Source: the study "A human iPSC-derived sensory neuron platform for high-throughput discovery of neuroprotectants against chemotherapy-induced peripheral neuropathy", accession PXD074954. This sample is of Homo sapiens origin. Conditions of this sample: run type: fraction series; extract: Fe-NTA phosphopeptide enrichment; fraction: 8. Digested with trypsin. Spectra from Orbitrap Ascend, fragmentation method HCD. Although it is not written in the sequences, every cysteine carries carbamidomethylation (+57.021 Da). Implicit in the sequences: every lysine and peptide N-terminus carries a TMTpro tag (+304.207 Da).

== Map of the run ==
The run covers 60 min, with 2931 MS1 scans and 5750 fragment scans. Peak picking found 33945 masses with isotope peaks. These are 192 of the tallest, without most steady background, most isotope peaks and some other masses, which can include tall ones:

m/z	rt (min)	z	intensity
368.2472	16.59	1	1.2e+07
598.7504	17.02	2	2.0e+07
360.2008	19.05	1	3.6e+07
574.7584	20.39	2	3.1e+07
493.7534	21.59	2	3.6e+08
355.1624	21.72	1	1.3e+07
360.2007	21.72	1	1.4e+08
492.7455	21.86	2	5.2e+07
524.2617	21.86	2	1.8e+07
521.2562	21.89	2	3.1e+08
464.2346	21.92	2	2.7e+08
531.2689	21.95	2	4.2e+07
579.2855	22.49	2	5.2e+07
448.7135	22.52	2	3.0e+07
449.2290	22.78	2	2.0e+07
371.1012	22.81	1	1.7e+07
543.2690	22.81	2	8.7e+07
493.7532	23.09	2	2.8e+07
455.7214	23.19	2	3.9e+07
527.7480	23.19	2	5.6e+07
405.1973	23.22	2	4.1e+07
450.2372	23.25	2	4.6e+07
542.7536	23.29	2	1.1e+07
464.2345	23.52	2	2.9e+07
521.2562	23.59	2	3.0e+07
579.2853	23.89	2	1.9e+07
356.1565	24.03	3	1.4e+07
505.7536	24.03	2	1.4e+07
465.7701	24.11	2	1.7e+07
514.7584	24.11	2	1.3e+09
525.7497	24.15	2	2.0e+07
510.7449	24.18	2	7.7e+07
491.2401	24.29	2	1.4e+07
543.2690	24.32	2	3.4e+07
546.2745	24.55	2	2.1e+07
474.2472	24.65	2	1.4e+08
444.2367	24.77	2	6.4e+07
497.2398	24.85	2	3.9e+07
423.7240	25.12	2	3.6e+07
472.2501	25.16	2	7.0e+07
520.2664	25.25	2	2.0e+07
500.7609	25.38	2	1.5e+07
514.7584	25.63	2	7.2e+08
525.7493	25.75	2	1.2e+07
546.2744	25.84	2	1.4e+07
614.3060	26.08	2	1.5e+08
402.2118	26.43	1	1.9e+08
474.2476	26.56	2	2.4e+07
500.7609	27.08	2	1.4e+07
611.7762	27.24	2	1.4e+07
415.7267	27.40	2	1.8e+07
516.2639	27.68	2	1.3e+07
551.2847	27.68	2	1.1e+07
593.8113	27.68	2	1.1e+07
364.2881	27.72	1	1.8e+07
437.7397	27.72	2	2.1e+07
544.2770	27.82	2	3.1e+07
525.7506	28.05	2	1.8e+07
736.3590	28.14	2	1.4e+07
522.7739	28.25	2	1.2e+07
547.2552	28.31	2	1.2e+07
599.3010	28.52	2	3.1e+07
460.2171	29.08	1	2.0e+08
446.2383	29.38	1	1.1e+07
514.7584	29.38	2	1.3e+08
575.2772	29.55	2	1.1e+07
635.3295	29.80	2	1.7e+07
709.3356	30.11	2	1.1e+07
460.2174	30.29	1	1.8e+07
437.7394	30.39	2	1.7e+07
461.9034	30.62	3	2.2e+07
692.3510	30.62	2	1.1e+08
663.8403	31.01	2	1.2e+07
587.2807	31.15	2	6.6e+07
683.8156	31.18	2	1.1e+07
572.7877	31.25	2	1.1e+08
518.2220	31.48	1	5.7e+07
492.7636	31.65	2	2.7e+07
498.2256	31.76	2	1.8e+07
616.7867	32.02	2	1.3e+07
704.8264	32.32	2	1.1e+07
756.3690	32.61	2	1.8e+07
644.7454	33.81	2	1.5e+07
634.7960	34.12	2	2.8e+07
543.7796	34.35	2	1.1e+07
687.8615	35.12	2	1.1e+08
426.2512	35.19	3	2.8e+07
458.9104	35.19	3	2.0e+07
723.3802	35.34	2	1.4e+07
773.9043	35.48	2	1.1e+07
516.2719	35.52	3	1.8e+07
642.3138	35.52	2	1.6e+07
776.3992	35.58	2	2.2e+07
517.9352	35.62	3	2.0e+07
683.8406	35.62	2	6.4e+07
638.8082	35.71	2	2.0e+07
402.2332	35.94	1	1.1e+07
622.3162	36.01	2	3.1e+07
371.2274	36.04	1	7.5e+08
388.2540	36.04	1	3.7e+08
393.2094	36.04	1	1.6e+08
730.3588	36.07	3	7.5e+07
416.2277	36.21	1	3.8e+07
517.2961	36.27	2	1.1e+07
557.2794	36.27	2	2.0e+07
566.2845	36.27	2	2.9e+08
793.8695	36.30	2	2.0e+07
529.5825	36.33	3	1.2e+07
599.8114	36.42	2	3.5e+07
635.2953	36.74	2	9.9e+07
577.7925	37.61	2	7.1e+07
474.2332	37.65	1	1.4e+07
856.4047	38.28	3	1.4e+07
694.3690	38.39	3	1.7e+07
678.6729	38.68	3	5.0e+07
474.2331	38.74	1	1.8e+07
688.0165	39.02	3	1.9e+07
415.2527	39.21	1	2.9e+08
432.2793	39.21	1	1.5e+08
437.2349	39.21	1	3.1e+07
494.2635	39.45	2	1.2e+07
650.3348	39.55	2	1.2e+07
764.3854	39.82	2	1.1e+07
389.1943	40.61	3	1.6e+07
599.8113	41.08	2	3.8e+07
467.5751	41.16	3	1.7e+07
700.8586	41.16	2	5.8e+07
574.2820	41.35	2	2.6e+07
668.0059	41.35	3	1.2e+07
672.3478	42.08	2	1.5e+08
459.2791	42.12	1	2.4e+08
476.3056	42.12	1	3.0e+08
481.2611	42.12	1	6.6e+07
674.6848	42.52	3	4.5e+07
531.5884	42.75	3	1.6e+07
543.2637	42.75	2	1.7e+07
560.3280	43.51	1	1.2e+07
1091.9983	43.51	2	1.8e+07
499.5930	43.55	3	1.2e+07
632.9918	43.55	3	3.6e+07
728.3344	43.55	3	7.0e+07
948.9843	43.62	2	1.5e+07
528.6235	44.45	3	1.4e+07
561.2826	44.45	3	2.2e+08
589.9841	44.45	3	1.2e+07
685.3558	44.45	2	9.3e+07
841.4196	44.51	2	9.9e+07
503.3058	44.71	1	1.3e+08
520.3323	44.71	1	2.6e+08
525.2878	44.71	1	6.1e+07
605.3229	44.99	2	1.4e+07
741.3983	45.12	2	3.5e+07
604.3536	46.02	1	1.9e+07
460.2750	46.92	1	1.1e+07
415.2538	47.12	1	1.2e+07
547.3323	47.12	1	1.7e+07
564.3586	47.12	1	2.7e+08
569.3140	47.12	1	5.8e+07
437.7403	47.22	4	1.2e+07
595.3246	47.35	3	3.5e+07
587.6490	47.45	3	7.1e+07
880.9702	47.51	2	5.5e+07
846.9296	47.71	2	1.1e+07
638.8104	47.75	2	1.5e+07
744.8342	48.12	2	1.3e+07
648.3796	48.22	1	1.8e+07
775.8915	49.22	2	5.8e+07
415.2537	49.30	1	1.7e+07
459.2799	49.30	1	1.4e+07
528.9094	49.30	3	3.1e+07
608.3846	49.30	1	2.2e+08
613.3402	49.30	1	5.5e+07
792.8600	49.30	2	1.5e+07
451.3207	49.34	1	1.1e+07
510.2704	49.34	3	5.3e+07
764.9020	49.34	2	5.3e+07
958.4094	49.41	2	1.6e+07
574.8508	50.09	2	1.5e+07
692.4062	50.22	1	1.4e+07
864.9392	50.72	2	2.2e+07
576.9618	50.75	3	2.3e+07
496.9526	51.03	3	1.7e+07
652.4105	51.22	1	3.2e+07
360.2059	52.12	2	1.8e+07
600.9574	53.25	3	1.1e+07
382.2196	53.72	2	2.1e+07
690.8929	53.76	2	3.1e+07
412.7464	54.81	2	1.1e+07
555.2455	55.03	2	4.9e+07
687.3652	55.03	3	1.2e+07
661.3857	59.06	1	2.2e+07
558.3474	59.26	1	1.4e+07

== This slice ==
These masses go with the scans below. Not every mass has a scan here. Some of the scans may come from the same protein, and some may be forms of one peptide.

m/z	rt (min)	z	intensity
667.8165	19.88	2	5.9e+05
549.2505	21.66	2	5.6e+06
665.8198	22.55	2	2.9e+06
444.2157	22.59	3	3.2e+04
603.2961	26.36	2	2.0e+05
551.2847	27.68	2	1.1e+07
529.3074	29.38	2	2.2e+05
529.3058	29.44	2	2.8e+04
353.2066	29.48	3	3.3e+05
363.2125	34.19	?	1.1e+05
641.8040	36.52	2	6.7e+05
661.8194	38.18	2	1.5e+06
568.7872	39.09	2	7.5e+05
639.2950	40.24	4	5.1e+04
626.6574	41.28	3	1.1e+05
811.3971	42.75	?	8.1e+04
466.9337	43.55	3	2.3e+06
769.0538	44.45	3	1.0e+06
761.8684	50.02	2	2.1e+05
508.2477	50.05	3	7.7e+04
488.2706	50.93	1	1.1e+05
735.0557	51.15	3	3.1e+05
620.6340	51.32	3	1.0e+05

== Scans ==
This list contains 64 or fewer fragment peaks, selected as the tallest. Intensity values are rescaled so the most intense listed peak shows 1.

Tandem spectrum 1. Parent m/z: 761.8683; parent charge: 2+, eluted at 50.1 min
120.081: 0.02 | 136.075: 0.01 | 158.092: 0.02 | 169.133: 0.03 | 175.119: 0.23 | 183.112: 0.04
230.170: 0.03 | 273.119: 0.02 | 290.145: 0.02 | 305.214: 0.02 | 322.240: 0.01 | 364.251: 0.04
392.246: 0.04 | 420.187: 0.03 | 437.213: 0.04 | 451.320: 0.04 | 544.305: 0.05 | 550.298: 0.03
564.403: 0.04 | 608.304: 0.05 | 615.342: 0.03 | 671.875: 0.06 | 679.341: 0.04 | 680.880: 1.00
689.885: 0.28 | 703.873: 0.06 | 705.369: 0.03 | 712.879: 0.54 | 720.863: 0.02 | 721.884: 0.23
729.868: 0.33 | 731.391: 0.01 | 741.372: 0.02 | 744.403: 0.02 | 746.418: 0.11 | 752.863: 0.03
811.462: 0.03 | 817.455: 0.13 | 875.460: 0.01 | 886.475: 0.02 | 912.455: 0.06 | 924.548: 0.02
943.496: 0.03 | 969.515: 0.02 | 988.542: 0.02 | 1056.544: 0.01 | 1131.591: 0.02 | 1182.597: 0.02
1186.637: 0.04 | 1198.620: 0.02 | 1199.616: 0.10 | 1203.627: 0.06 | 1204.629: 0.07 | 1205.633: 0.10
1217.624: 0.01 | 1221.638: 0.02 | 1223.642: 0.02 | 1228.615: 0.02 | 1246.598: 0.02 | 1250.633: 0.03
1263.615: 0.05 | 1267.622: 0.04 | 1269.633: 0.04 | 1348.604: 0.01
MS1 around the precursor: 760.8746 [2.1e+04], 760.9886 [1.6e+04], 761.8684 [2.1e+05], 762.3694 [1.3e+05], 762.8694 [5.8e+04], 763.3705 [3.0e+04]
Interpreted peaks: 175.119 (y(1) +R) | 290.145 (y(2) +D) | 437.213 (y(3) +F) | 550.298 (y(4) +I) | 746.418 (y(6) +PV) | 817.455 (y(7) +A) | 392.246 (b(1) +S) | 1348.604 (b(9)) | 158.092 (y(1)-NH3) | 273.119 (y(2)-NH3) | 420.187 (y(3)-NH3) | 886.475 (y(8)-H3PO4) | 608.304 (b(3)-H3PO4) | 679.341 (b(4)-H3PO4) | 875.460 (b(6)-H3PO4) | 988.542 (b(7)-H3PO4) | 1250.633 (b(9)-H3PO4) | 364.251 (a(1)) | 712.879 (prec-H3PO4++) | 729.868 (prec-CH4SO++) | 752.863 (prec-H2O++) | 120.081 (imm(F)) | 305.214 (intact tag)
Suggested sequence: SM[+15.9949]S[+79.9663]APVIFDR
Chance of being right: 98%
Source protein: Sorting nexin-2 (SNX2, O60749)

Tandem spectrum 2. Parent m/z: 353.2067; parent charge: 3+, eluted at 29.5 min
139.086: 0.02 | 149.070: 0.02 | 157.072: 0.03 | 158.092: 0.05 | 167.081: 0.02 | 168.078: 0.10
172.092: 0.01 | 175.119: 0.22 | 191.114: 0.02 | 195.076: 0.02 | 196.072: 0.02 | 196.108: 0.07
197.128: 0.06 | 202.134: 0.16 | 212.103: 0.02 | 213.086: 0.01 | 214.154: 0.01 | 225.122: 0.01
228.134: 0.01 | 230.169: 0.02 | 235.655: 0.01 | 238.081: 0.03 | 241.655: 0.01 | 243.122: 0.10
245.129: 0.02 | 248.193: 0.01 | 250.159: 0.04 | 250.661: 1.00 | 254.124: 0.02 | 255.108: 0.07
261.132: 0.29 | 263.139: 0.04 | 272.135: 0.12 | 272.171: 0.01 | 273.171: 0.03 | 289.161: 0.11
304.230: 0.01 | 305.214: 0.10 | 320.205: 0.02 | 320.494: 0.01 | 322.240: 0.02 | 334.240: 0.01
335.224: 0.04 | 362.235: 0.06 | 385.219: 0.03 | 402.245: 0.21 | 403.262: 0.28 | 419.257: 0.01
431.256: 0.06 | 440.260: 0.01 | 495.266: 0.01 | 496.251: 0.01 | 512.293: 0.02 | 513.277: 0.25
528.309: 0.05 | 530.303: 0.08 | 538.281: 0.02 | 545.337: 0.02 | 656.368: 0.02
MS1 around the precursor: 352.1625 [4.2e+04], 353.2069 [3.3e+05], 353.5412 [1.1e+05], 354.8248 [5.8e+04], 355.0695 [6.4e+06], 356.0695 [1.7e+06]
Interpreted peaks: 175.119 (y(1) +R) | 289.161 (y(2) +N) | 402.245 (y(3) +I) | 530.303 (y(4) +Q) | 362.235 (b(1) +G) | 431.256 (b(2) +S[-18.0106]) | 528.309 (b(3) +P) | 656.368 (b(4) +Q) | 158.092 (y(1)-NH3) | 272.135 (y(2)-NH3) | 385.219 (y(3)-NH3) | 512.293 (y(4)-H2O) | 513.277 (y(4)-NH3) | 334.240 (a(1)) | 403.262 (a(2)) | 305.214 (intact tag)
Suggested sequence: GS[-18.0106]PQINR
Chance of being right: 90%
Source protein: Transmembrane and coiled-coil domains protein 1 (TMCC1, O94876)

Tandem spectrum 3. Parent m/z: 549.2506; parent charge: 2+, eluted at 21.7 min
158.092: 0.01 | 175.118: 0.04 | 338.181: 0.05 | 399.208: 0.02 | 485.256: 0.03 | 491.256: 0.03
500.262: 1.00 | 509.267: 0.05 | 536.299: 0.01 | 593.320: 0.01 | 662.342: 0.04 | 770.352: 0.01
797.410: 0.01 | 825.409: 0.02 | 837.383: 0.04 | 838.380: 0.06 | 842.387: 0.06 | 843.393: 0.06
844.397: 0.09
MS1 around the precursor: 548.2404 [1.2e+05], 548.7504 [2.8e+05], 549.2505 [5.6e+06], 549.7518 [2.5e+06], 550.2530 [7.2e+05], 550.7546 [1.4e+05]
Interpreted peaks: 175.118 (y(1) +R) | 338.181 (y(2) +Y) | 536.299 (b(3) +SSG) | 593.320 (b(4) +G) | 158.092 (y(1)-NH3) | 662.342 (b(5)-H3PO4) | 825.409 (b(6)-H3PO4) | 500.262 (prec-H3PO4++)
Suggested sequence: SSGGS[+79.9663]YR
Chance of being right: 95%
Source protein: Cold-inducible RNA-binding protein (CIRBP, Q14011)

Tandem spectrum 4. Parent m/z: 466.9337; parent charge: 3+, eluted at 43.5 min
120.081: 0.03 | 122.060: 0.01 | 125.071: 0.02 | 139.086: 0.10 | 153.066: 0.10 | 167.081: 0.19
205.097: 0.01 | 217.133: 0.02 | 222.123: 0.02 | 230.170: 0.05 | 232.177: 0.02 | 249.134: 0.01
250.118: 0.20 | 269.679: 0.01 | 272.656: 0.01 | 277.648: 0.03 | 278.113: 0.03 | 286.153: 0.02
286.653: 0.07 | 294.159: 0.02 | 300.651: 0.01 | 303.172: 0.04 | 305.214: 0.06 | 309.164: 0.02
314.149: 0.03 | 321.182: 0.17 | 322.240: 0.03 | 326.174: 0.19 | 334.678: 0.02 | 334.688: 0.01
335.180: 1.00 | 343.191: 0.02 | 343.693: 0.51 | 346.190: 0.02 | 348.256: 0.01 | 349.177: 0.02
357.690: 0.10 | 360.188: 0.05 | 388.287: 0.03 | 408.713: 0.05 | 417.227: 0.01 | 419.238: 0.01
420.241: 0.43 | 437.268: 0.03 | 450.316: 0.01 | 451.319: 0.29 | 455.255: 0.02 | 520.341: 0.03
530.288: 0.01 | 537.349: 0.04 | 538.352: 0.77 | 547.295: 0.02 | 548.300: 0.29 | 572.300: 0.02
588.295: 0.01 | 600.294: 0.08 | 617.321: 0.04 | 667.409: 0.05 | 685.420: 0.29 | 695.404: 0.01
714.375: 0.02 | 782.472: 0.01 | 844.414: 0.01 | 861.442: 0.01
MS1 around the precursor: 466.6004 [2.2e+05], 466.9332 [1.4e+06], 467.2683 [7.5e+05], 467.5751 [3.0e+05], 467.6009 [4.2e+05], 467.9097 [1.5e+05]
Interpreted peaks: 451.319 (y(1) +K) | 538.352 (y(2) +S) | 269.679 (y(2)++) | 685.420 (y(3) +F) | 782.472 (y(4) +P) | 420.241 (b(1) +D) | 548.300 (b(2) +Q) | 617.321 (b(3) +S[-18.0106]) | 714.375 (b(4) +P) | 861.442 (b(5) +F) | 520.341 (y(2)-H2O) | 667.409 (y(3)-H2O) | 530.288 (b(2)-H2O) | 600.294 (b(3)-NH3) | 844.414 (b(5)-NH3) | 139.086 (int. S[-18.0106]P-CO) | 167.081 (int. S[-18.0106]P) | 314.149 (int. S[-18.0106]PF) | 120.081 (imm(F)) | 305.214 (intact tag)
Suggested sequence: DQS[-18.0106]PFSK
Chance of being right: 90%
Source protein: Peptidyl-prolyl cis-trans isomerase G (PPIG, Q13427)

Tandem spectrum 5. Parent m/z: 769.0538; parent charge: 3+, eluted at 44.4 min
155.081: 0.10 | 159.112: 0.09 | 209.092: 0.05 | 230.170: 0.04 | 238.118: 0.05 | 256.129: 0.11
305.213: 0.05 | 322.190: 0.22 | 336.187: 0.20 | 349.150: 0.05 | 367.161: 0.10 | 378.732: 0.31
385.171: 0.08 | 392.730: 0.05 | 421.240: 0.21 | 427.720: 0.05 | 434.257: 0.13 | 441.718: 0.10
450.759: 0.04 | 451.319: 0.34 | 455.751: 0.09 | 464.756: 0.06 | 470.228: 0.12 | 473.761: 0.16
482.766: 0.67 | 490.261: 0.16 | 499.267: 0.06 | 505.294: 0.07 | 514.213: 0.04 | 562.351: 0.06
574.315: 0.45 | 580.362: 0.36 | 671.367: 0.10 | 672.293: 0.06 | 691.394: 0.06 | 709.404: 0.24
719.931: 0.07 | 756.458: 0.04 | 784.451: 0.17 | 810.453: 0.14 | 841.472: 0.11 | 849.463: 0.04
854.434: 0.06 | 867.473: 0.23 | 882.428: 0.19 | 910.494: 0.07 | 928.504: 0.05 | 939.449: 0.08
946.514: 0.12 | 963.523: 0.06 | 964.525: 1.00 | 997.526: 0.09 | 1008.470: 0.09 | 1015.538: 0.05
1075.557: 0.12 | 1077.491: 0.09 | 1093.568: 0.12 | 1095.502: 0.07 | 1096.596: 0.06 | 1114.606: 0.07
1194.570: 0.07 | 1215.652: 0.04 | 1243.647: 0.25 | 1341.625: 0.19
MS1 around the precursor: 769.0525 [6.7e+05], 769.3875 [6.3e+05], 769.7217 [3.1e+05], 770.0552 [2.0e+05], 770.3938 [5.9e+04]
Interpreted peaks: 451.319 (y(1) +K) | 580.362 (y(2) +E) | 709.404 (y(3) +E) | 810.453 (y(4) +T) | 867.473 (y(5) +G) | 964.525 (y(6) +P) | 482.766 (y(6)++) | 1093.568 (y(7) +E) | 434.257 (b(1) +E) | 505.294 (b(2) +A) | 672.293 (b(3) +S[+79.9663]) | 882.428 (b(5) +PL) | 939.449 (b(6) +G) | 1341.625 (b(10)) | 562.351 (y(2)-H2O) | 691.394 (y(3)-H2O) | 849.463 (y(5)-H2O) | 946.514 (y(6)-H2O) | 473.761 (y(6)-H2O++) | 1075.557 (y(7)-H2O) | 574.315 (b(3)-H3PO4) | 671.367 (b(4)-H3PO4) | 784.451 (b(5)-H3PO4) | 841.472 (b(6)-H3PO4) | 928.504 (b(7)-H3PO4) | 1008.470 (b(7)-H2O) | 1015.538 (b(8)-H3PO4) | 1095.502 (b(8)-H2O) | 1114.606 (b(9)-H3PO4) | 1194.570 (b(9)-H2O) | 1243.647 (b(10)-H3PO4) | 854.434 (a(5)) | 155.081 (int. PG) | 238.118 (int. PGT-H2O) | 256.129 (int. PGT) | 385.171 (int. EPGT) | 514.213 (int. PGTEE) | 305.213 (intact tag)
Suggested sequence: EAS[+79.9663]PLGSSVEPGTEEK
Chance of being right: 99%
Source protein: NHS-like protein 2 (NHSL2, Q5HYW2)

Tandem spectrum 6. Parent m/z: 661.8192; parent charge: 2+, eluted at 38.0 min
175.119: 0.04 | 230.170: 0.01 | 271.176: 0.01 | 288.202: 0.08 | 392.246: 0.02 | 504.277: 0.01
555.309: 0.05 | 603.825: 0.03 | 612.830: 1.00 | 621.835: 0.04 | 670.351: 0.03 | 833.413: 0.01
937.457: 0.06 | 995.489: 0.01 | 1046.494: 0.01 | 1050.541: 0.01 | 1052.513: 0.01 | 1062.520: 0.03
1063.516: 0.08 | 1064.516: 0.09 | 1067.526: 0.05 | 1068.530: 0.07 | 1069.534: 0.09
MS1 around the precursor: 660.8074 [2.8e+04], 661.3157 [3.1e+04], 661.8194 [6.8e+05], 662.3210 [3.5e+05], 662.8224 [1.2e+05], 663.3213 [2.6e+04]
Interpreted peaks: 175.119 (y(1) +R) | 288.202 (y(2) +L) | 504.277 (y(4) +SE) | 392.246 (b(1) +S) | 555.309 (b(2) +Y) | 271.176 (y(2)-NH3) | 670.351 (y(6)-H3PO4) | 833.413 (y(7)-H3PO4) | 937.457 (b(6)-H3PO4) | 1050.541 (b(7)-H3PO4) | 612.830 (prec-H3PO4++)
Suggested sequence: SYPS[+79.9663]SELR
Chance of being right: 95%
Source protein: H(+)/Cl(-) exchange transporter 6 (CLCN6, P51797)

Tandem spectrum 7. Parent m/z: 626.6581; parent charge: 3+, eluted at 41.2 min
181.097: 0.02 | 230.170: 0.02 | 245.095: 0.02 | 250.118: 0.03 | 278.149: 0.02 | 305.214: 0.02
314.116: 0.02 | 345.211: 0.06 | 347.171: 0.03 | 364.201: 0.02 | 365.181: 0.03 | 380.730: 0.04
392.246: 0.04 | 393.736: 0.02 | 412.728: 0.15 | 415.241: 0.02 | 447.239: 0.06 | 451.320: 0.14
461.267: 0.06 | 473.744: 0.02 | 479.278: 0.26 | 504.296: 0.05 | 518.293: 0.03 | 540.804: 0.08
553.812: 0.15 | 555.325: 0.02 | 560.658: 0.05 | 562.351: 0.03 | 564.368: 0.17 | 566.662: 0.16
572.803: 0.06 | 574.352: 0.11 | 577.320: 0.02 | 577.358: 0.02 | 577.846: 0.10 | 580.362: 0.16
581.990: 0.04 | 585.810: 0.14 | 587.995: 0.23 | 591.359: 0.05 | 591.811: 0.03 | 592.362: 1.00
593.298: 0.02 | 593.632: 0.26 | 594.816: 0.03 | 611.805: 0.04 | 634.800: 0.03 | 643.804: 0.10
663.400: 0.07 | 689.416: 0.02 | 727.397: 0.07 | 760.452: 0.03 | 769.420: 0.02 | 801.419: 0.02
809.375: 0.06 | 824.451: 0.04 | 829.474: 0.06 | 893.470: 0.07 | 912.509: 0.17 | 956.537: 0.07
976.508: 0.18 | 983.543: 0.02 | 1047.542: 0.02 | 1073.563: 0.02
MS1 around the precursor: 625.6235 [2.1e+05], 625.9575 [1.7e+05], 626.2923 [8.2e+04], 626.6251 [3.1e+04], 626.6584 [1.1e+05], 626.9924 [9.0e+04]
Interpreted peaks: 451.320 (y(1) +K) | 580.362 (y(2) +E) | 727.397 (y(3) +M[+15.9949]) | 364.201 (y(3)++) | 824.451 (y(4) +P) | 412.728 (y(4)++) | 643.804 (y(8)++) | 392.246 (b(1) +S) | 479.278 (b(2) +S) | 592.362 (b(3) +L) | 689.416 (b(4) +P) | 562.351 (y(2)-H2O) | 663.400 (y(3)-CH4SO) | 760.452 (y(4)-CH4SO) | 380.730 (y(4)-CH4SO++) | 893.470 (y(5)-H3PO4) | 447.239 (y(5)-H3PO4++) | 594.816 (y(8)-H3PO4++) | 611.805 (y(8)-CH4SO++) | 634.800 (y(8)-H2O++) | 461.267 (b(2)-H2O) | 574.352 (b(3)-H2O) | 956.537 (b(7)-H3PO4) | 564.368 (a(3)) | 245.095 (int. PM[+15.9949]) | 305.214 (intact tag)
Suggested sequence: SSLPPTS[+79.9663]PM[+15.9949]EK
Chance of being right: 98%
Source protein: NHS-like protein 2 (NHSL2, Q5HYW2)

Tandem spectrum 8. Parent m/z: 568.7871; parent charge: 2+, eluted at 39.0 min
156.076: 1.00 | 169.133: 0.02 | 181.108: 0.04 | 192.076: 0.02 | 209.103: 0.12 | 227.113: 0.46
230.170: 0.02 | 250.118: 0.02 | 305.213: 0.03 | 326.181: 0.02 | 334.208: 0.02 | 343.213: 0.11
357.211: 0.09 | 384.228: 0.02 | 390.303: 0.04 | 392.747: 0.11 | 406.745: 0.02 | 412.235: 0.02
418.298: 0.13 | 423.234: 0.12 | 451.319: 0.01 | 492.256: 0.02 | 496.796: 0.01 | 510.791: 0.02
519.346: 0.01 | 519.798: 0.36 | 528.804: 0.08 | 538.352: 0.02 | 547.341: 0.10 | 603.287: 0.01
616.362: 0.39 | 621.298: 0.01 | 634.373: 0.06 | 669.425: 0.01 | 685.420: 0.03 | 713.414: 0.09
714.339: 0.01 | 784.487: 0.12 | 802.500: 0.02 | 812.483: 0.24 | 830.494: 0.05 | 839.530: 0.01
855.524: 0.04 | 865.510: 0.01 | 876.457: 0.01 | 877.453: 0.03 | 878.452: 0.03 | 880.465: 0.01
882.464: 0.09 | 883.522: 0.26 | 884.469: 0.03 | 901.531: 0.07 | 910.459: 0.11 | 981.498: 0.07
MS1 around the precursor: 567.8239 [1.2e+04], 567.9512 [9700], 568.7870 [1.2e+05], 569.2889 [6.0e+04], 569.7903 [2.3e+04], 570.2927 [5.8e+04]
Interpreted peaks: 156.076 (y(1) +H) | 227.113 (y(2) +A) | 326.181 (y(3) +V) | 423.234 (y(4) +P) | 418.298 (b(1) +L) | 547.341 (b(2) +E) | 714.339 (b(3) +S[+79.9663]) | 910.459 (b(5) +PV) | 981.498 (b(6) +A) | 209.103 (y(2)-H2O) | 492.256 (y(5)-H3PO4) | 621.298 (y(6)-H3PO4) | 616.362 (b(3)-H3PO4) | 713.414 (b(4)-H3PO4) | 812.483 (b(5)-H3PO4) | 883.522 (b(6)-H3PO4) | 390.303 (a(1)) | 519.346 (a(2)) | 882.464 (a(5)) | 519.798 (prec-H3PO4++) | 305.213 (intact tag)
Suggested sequence: LES[+79.9663]PVAH
Chance of being right: 99%
Source protein: E3 ubiquitin-protein ligase synoviolin (SYVN1, Q86TM6)

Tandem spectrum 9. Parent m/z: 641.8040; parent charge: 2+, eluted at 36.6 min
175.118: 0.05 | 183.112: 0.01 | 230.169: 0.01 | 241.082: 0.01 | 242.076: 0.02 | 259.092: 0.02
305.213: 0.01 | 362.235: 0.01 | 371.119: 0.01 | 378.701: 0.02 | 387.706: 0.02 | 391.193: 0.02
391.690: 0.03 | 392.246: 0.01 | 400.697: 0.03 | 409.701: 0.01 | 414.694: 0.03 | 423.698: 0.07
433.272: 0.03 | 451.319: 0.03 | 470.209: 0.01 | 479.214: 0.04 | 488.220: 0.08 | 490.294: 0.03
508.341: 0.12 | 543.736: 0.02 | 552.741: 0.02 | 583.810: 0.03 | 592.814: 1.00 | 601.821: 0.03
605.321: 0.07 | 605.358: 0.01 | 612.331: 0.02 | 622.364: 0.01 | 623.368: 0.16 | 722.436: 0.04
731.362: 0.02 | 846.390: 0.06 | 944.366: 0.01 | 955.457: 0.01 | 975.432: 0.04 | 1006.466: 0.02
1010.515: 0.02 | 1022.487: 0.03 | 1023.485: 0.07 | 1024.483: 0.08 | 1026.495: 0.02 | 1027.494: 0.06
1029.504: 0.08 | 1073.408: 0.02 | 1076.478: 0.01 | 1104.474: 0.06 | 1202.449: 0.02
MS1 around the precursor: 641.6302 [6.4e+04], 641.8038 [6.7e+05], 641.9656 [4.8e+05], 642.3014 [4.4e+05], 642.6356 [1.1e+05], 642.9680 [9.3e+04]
Interpreted peaks: 175.118 (y(1) +R) | 391.193 (y(3) +SE) | 392.246 (b(1) +S) | 612.331 (b(3) +GY) | 1010.515 (b(7)-H3PO4) | 592.814 (prec-H3PO4++) | 305.213 (intact tag)
Suggested sequence: SGYLS[+79.9663]SER
Chance of being right: 90%
Source protein: Ezrin (EZR, P15311)

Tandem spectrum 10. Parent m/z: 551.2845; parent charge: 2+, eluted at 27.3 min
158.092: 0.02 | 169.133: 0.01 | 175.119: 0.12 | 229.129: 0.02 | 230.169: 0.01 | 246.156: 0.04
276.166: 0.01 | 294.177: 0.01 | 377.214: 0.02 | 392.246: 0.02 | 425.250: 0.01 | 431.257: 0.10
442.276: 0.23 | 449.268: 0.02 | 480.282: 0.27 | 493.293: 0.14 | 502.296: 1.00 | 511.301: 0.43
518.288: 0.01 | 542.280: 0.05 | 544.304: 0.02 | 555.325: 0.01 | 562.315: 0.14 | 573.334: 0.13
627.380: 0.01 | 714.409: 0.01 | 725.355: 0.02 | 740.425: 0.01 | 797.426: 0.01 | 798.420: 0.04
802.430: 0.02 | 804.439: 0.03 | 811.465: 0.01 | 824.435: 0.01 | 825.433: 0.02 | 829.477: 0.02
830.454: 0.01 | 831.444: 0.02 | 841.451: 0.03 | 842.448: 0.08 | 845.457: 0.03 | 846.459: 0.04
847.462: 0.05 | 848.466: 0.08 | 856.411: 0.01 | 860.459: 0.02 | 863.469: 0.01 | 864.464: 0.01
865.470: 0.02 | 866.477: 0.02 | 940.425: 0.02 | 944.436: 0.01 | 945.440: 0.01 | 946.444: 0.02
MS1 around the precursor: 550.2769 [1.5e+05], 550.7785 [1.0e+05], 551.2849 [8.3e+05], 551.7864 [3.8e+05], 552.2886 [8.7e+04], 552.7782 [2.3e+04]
Interpreted peaks: 175.119 (y(1) +R) | 246.156 (y(2) +A) | 442.276 (y(4) +PV) | 392.246 (b(1) +S) | 493.293 (b(2) +T) | 856.411 (b(5) +S[+79.9663]PV) | 158.092 (y(1)-NH3) | 229.129 (y(2)-NH3) | 425.250 (y(4)-NH3) | 511.301 (y(5)-H3PO4) | 562.315 (b(3)-H3PO4) | 829.477 (b(6)-H3PO4) | 502.296 (prec-H3PO4++) | 542.280 (prec-H2O++)
Suggested sequence: STS[+79.9663]PVAR
Chance of being right: 95%
Source protein: E3 ubiquitin-protein ligase RNF6 (RNF6, Q9Y252)

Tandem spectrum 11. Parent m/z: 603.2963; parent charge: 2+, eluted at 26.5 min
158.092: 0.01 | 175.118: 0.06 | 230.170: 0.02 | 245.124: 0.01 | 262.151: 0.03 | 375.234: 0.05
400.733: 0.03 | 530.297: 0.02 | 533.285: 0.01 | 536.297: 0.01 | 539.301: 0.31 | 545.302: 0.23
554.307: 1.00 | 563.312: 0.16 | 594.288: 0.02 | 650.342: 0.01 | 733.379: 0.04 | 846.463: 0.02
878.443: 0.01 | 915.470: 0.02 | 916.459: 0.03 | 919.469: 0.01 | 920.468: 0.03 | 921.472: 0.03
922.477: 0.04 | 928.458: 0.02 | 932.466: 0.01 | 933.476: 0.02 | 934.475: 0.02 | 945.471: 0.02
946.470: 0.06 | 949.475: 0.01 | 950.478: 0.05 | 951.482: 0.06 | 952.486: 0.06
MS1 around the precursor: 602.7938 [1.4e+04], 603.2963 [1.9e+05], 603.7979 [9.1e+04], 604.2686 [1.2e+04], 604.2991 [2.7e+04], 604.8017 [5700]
Interpreted peaks: 175.118 (y(1) +R) | 262.151 (y(2) +S) | 375.234 (y(3) +L) | 563.312 (b(4)) | 650.342 (b(5) +S) | 158.092 (y(1)-NH3) | 245.124 (y(2)-NH3) | 545.302 (b(4)-H2O) | 733.379 (b(6)-H3PO4) | 846.463 (b(7)-H3PO4) | 554.307 (prec-H3PO4++) | 594.288 (prec-H2O++)
Suggested sequence: GGGSST[+79.9663]LSR
Chance of being right: 85%
Alternative assignments: GGGS[+79.9663]STLSR (10%)
Source protein: Unconventional myosin-X (MYO10, Q9HD67)

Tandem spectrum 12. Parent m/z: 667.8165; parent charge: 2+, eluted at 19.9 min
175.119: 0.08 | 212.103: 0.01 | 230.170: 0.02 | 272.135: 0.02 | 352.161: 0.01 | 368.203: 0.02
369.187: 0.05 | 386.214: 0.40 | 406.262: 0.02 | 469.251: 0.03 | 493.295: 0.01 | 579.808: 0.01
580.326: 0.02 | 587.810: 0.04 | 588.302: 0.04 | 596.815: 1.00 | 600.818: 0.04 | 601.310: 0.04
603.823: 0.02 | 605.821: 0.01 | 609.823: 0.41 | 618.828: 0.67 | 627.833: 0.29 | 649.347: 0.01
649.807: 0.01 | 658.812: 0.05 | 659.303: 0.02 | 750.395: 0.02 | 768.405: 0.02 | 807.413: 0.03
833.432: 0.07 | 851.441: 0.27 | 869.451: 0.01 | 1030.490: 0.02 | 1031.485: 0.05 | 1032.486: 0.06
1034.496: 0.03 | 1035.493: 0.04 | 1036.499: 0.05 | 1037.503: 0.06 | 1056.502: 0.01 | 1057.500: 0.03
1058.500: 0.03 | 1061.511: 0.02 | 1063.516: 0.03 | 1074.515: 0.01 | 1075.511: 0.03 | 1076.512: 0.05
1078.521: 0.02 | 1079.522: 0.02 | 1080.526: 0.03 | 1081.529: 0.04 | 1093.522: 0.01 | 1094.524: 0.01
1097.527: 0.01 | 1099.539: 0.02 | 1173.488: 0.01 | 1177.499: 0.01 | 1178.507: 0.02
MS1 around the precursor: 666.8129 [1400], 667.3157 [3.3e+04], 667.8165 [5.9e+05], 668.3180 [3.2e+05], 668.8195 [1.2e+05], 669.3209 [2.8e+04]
Interpreted peaks: 175.119 (y(1) +R) | 386.214 (y(3) +PN) | 406.262 (b(1) +T) | 493.295 (b(2) +S) | 580.326 (b(3) +S) | 768.405 (b(5) +ST) | 272.135 (y(2)-NH3) | 368.203 (y(3)-H2O) | 369.187 (y(3)-NH3) | 469.251 (y(4)-H3PO4) | 649.347 (b(4)-H2O) | 750.395 (b(5)-H2O) | 851.441 (b(6)-H3PO4) | 618.828 (prec-H3PO4++) | 658.812 (prec-H2O++) | 659.303 (prec-NH3++)
Suggested sequence: TSSSTT[+79.9663]PNR
Chance of being right: 95%
Source protein: Cip1-interacting zinc finger protein (CIZ1, Q9ULV3)

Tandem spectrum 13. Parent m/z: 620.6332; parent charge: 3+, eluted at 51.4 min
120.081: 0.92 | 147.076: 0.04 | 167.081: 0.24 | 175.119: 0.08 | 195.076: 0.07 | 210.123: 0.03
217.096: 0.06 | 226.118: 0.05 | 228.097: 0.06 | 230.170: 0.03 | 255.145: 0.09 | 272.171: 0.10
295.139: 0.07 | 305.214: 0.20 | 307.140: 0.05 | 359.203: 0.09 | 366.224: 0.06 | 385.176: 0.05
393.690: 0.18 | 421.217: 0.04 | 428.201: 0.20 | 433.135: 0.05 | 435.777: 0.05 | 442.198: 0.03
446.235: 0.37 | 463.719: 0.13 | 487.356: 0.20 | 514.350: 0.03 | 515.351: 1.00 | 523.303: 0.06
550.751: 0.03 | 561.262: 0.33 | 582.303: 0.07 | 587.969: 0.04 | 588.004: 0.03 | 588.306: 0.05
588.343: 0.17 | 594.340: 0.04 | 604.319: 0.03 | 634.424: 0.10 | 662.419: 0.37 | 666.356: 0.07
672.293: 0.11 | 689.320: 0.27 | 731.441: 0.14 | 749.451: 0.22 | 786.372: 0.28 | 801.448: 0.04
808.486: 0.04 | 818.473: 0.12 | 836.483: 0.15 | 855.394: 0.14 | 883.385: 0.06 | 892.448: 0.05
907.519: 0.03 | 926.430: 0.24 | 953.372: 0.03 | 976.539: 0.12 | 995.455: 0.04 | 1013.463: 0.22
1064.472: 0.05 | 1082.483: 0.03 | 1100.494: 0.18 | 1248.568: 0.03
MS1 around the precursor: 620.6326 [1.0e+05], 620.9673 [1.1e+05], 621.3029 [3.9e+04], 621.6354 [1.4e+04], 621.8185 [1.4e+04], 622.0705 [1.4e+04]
Interpreted peaks: 175.119 (y(1) +R) | 272.171 (y(2) +P) | 359.203 (y(3) +S) | 446.235 (y(4) +S) | 561.262 (y(5) +D) | 689.320 (y(6) +Q) | 786.372 (y(7) +P) | 393.690 (y(7)++) | 953.372 (y(8) +S[+79.9663]) | 515.351 (b(2) +PL) | 662.419 (b(3) +F) | 749.451 (b(4) +S) | 836.483 (b(5) +S) | 907.519 (b(6) +A) | 255.145 (y(2)-NH3) | 672.293 (y(6)-NH3) | 385.176 (y(7)-NH3++) | 855.394 (y(8)-H3PO4) | 428.201 (y(8)-H3PO4++) | 926.430 (y(9)-H3PO4) | 463.719 (y(9)-H3PO4++) | 1013.463 (y(10)-H3PO4) | 1100.494 (y(11)-H3PO4) | 550.751 (y(11)-H3PO4++) | 731.441 (b(4)-H2O) | 818.473 (b(5)-H2O) | 976.539 (b(7)-H3PO4) | 487.356 (a(2)) | 634.424 (a(3)) | 808.486 (a(5)) | 587.969 (prec-H3PO4+++) | 226.118 (int. PQ) | 120.081 (imm(F)) | 305.214 (intact tag) | 588.306 (prec-H3PO4+++ iso1)
Suggested sequence: PLFSSAS[+79.9663]PQDSSPR
Chance of being right: 99%
Source protein: Nuclear factor 1 B-type (NFIB, O00712)

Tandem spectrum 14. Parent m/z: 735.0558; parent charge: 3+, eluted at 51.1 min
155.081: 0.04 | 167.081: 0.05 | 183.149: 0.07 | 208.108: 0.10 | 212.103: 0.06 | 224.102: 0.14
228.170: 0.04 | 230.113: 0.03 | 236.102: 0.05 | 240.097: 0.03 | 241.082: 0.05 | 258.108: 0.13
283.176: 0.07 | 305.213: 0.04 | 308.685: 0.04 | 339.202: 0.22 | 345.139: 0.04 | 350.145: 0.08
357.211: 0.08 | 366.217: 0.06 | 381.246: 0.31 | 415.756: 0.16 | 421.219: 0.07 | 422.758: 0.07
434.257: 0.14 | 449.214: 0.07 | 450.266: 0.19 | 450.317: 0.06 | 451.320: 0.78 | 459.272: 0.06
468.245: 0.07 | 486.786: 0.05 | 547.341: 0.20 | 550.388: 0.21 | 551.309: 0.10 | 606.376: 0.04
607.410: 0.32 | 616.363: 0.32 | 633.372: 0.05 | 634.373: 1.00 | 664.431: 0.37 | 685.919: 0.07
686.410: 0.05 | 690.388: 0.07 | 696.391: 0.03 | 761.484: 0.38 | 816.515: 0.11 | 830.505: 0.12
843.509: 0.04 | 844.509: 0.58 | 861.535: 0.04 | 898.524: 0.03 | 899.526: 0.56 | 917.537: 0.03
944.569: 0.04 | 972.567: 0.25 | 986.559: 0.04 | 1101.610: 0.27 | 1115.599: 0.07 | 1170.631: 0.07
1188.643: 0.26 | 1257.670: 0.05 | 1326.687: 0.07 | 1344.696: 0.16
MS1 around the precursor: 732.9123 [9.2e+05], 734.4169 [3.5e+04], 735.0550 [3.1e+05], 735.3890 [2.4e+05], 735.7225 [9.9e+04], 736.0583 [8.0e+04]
Interpreted peaks: 451.320 (y(1) +K) | 550.388 (y(2) +V) | 607.410 (y(3) +G) | 664.431 (y(4) +G) | 761.484 (y(5) +P) | 381.246 (y(5)++) | 434.257 (b(1) +E) | 547.341 (b(2) +L) | 634.373 (b(3) +S) | 844.509 (b(5) +PL) | 972.567 (b(6) +Q) | 1101.610 (b(7) +E) | 1188.643 (b(8) +S) | 830.505 (y(6)-H3PO4) | 415.756 (y(6)-H3PO4++) | 917.537 (y(7)-H3PO4) | 459.272 (y(7)-H3PO4++) | 616.363 (b(3)-H2O) | 1170.631 (b(8)-H2O) | 1257.670 (b(9)-H2O) | 1344.696 (b(10)-H3PO4) | 606.376 (a(3)) | 816.515 (a(5)) | 944.569 (a(6)) | 155.081 (int. PG) | 212.103 (int. PGG) | 230.113 (int. QE-CO) | 240.097 (int. QE-H2O) | 258.108 (int. QE) | 339.202 (int. PLQ) | 345.139 (int. QES) | 468.245 (int. PLQE) | 305.213 (intact tag)
Suggested sequence: ELSPLQESSS[+79.9663]PGGVK
Chance of being right: 98%
Source protein: Myosin light chain kinase 3 (MYLK3, Q32MK0)

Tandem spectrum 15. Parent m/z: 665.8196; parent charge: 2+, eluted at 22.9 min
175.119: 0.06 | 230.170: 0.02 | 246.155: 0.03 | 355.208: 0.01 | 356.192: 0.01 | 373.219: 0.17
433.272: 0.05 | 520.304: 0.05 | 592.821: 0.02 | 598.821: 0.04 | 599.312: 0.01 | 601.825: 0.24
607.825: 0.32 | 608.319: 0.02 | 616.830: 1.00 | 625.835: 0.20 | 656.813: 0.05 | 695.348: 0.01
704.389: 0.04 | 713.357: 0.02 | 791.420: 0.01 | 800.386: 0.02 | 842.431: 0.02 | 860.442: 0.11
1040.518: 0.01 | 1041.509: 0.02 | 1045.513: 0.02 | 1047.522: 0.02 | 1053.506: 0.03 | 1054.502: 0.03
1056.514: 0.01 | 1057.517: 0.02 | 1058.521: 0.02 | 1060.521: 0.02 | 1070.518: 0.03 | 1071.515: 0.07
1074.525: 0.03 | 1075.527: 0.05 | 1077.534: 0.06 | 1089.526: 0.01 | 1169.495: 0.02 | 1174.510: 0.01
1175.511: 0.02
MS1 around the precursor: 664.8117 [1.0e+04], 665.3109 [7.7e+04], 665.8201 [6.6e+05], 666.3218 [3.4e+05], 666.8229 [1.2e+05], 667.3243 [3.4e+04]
Interpreted peaks: 175.119 (y(1) +R) | 373.219 (y(3) +PT) | 433.272 (b(1) +Q) | 520.304 (b(2) +S) | 704.389 (b(4) +PS) | 791.420 (b(5) +S) | 355.208 (y(3)-H2O) | 356.192 (y(3)-NH3) | 713.357 (y(7)-H3PO4) | 800.386 (y(8)-H3PO4) | 860.442 (b(6)-H3PO4) | 616.830 (prec-H3PO4++) | 656.813 (prec-H2O++)
Suggested sequence: QSPSSS[+79.9663]PTR
Chance of being right: 98%
Source protein: Choline-phosphate cytidylyltransferase A (PCYT1A, P49585)

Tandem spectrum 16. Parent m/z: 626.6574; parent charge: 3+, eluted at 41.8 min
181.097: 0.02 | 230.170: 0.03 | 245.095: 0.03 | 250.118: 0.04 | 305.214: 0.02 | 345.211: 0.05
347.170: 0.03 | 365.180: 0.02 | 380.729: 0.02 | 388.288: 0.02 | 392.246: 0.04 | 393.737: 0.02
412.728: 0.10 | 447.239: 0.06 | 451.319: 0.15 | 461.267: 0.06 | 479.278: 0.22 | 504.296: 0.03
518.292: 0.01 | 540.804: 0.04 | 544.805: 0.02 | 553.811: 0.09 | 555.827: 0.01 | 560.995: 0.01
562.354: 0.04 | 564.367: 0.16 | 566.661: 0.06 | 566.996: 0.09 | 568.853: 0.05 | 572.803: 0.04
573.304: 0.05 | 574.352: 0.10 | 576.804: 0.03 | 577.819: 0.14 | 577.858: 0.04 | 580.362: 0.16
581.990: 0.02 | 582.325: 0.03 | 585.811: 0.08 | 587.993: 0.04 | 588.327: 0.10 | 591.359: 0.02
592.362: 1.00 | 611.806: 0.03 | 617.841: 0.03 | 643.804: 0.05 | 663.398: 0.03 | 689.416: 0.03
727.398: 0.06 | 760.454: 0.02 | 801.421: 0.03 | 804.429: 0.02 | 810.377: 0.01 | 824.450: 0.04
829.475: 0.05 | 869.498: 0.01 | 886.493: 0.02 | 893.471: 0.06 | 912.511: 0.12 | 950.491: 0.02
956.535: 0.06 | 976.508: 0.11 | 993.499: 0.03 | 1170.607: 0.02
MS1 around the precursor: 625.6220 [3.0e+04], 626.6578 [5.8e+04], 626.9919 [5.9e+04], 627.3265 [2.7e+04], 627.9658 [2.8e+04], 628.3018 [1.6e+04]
Same precursor as scan 7. The peaks in common include scan 7's b(3), b(4), y(1), y(2), y(3), y(4), y(4)++ and y(8)++.
Interpreted peaks: 451.319 (y(1) +K) | 580.362 (y(2) +E) | 727.398 (y(3) +M[+15.9949]) | 824.450 (y(4) +P) | 412.728 (y(4)++) | 643.804 (y(8)++) | 392.246 (b(1) +S) | 479.278 (b(2) +S) | 592.362 (b(3) +L) | 689.416 (b(4) +P) | 562.354 (y(2)-H2O) | 663.398 (y(3)-CH4SO) | 760.454 (y(4)-CH4SO) | 380.729 (y(4)-CH4SO++) | 893.471 (y(5)-H3PO4) | 447.239 (y(5)-H3PO4++) | 611.806 (y(8)-CH4SO++) | 461.267 (b(2)-H2O) | 574.352 (b(3)-H2O) | 869.498 (b(6)-H2O) | 956.535 (b(7)-H3PO4) | 564.367 (a(3)) | 245.095 (int. PM[+15.9949]) | 305.214 (intact tag)
Suggested sequence: SSLPPTS[+79.9663]PM[+15.9949]EK
Chance of being right: 98%
Source protein: NHS-like protein 2 (NHSL2, Q5HYW2)

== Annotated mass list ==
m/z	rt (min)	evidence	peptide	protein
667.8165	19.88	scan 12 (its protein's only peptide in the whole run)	TSSSTT[+79.9663]PNR	CIZ1 (rests on one peptide)
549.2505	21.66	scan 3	SSGGS[+79.9663]YR	CIRBP
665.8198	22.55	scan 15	QSPSSS[+79.9663]PTR	PCYT1A
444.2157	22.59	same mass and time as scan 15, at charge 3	QSPSSS[+79.9663]PTR	PCYT1A
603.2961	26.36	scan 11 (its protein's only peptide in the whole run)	GGGSST[+79.9663]LSR (site uncertain)	MYO10 (rests on one peptide)
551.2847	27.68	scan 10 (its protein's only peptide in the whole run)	STS[+79.9663]PVAR	RNF6 (rests on one peptide)
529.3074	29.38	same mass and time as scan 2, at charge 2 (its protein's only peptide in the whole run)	GS[-18.0106]PQINR	TMCC1 (rests on one peptide)
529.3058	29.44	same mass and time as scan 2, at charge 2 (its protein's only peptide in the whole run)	GS[-18.0106]PQINR	TMCC1 (rests on one peptide)
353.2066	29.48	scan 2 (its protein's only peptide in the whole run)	GS[-18.0106]PQINR	TMCC1 (rests on one peptide)
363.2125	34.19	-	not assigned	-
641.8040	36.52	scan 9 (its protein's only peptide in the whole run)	SGYLS[+79.9663]SER	EZR (rests on one peptide)
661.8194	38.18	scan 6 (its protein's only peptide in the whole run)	SYPS[+79.9663]SELR	CLCN6 (rests on one peptide)
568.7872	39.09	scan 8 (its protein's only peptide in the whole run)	LES[+79.9663]PVAH	SYVN1 (rests on one peptide)
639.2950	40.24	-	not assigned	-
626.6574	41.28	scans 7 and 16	SSLPPTS[+79.9663]PM[+15.9949]EK	NHSL2
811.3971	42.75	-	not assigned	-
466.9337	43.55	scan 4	DQS[-18.0106]PFSK	PPIG
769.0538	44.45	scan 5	EAS[+79.9663]PLGSSVEPGTEEK	NHSL2
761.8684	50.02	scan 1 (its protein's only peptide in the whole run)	SM[+15.9949]S[+79.9663]APVIFDR	SNX2 (rests on one peptide)
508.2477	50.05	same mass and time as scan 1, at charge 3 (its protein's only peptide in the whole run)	SM[+15.9949]S[+79.9663]APVIFDR	SNX2 (rests on one peptide)
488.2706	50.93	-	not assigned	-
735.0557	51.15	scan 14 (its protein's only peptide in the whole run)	ELSPLQESSS[+79.9663]PGGVK	MYLK3 (rests on one peptide)
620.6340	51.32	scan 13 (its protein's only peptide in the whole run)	PLFSSAS[+79.9663]PQDSSPR	NFIB (rests on one peptide)

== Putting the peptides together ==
- Scans 5, 7 and 16: 2 peptides of NHS-like protein 2 (NHSL2, Q5HYW2). These scans cover residues 753-763 and 1070-1085 of its 1225 residues.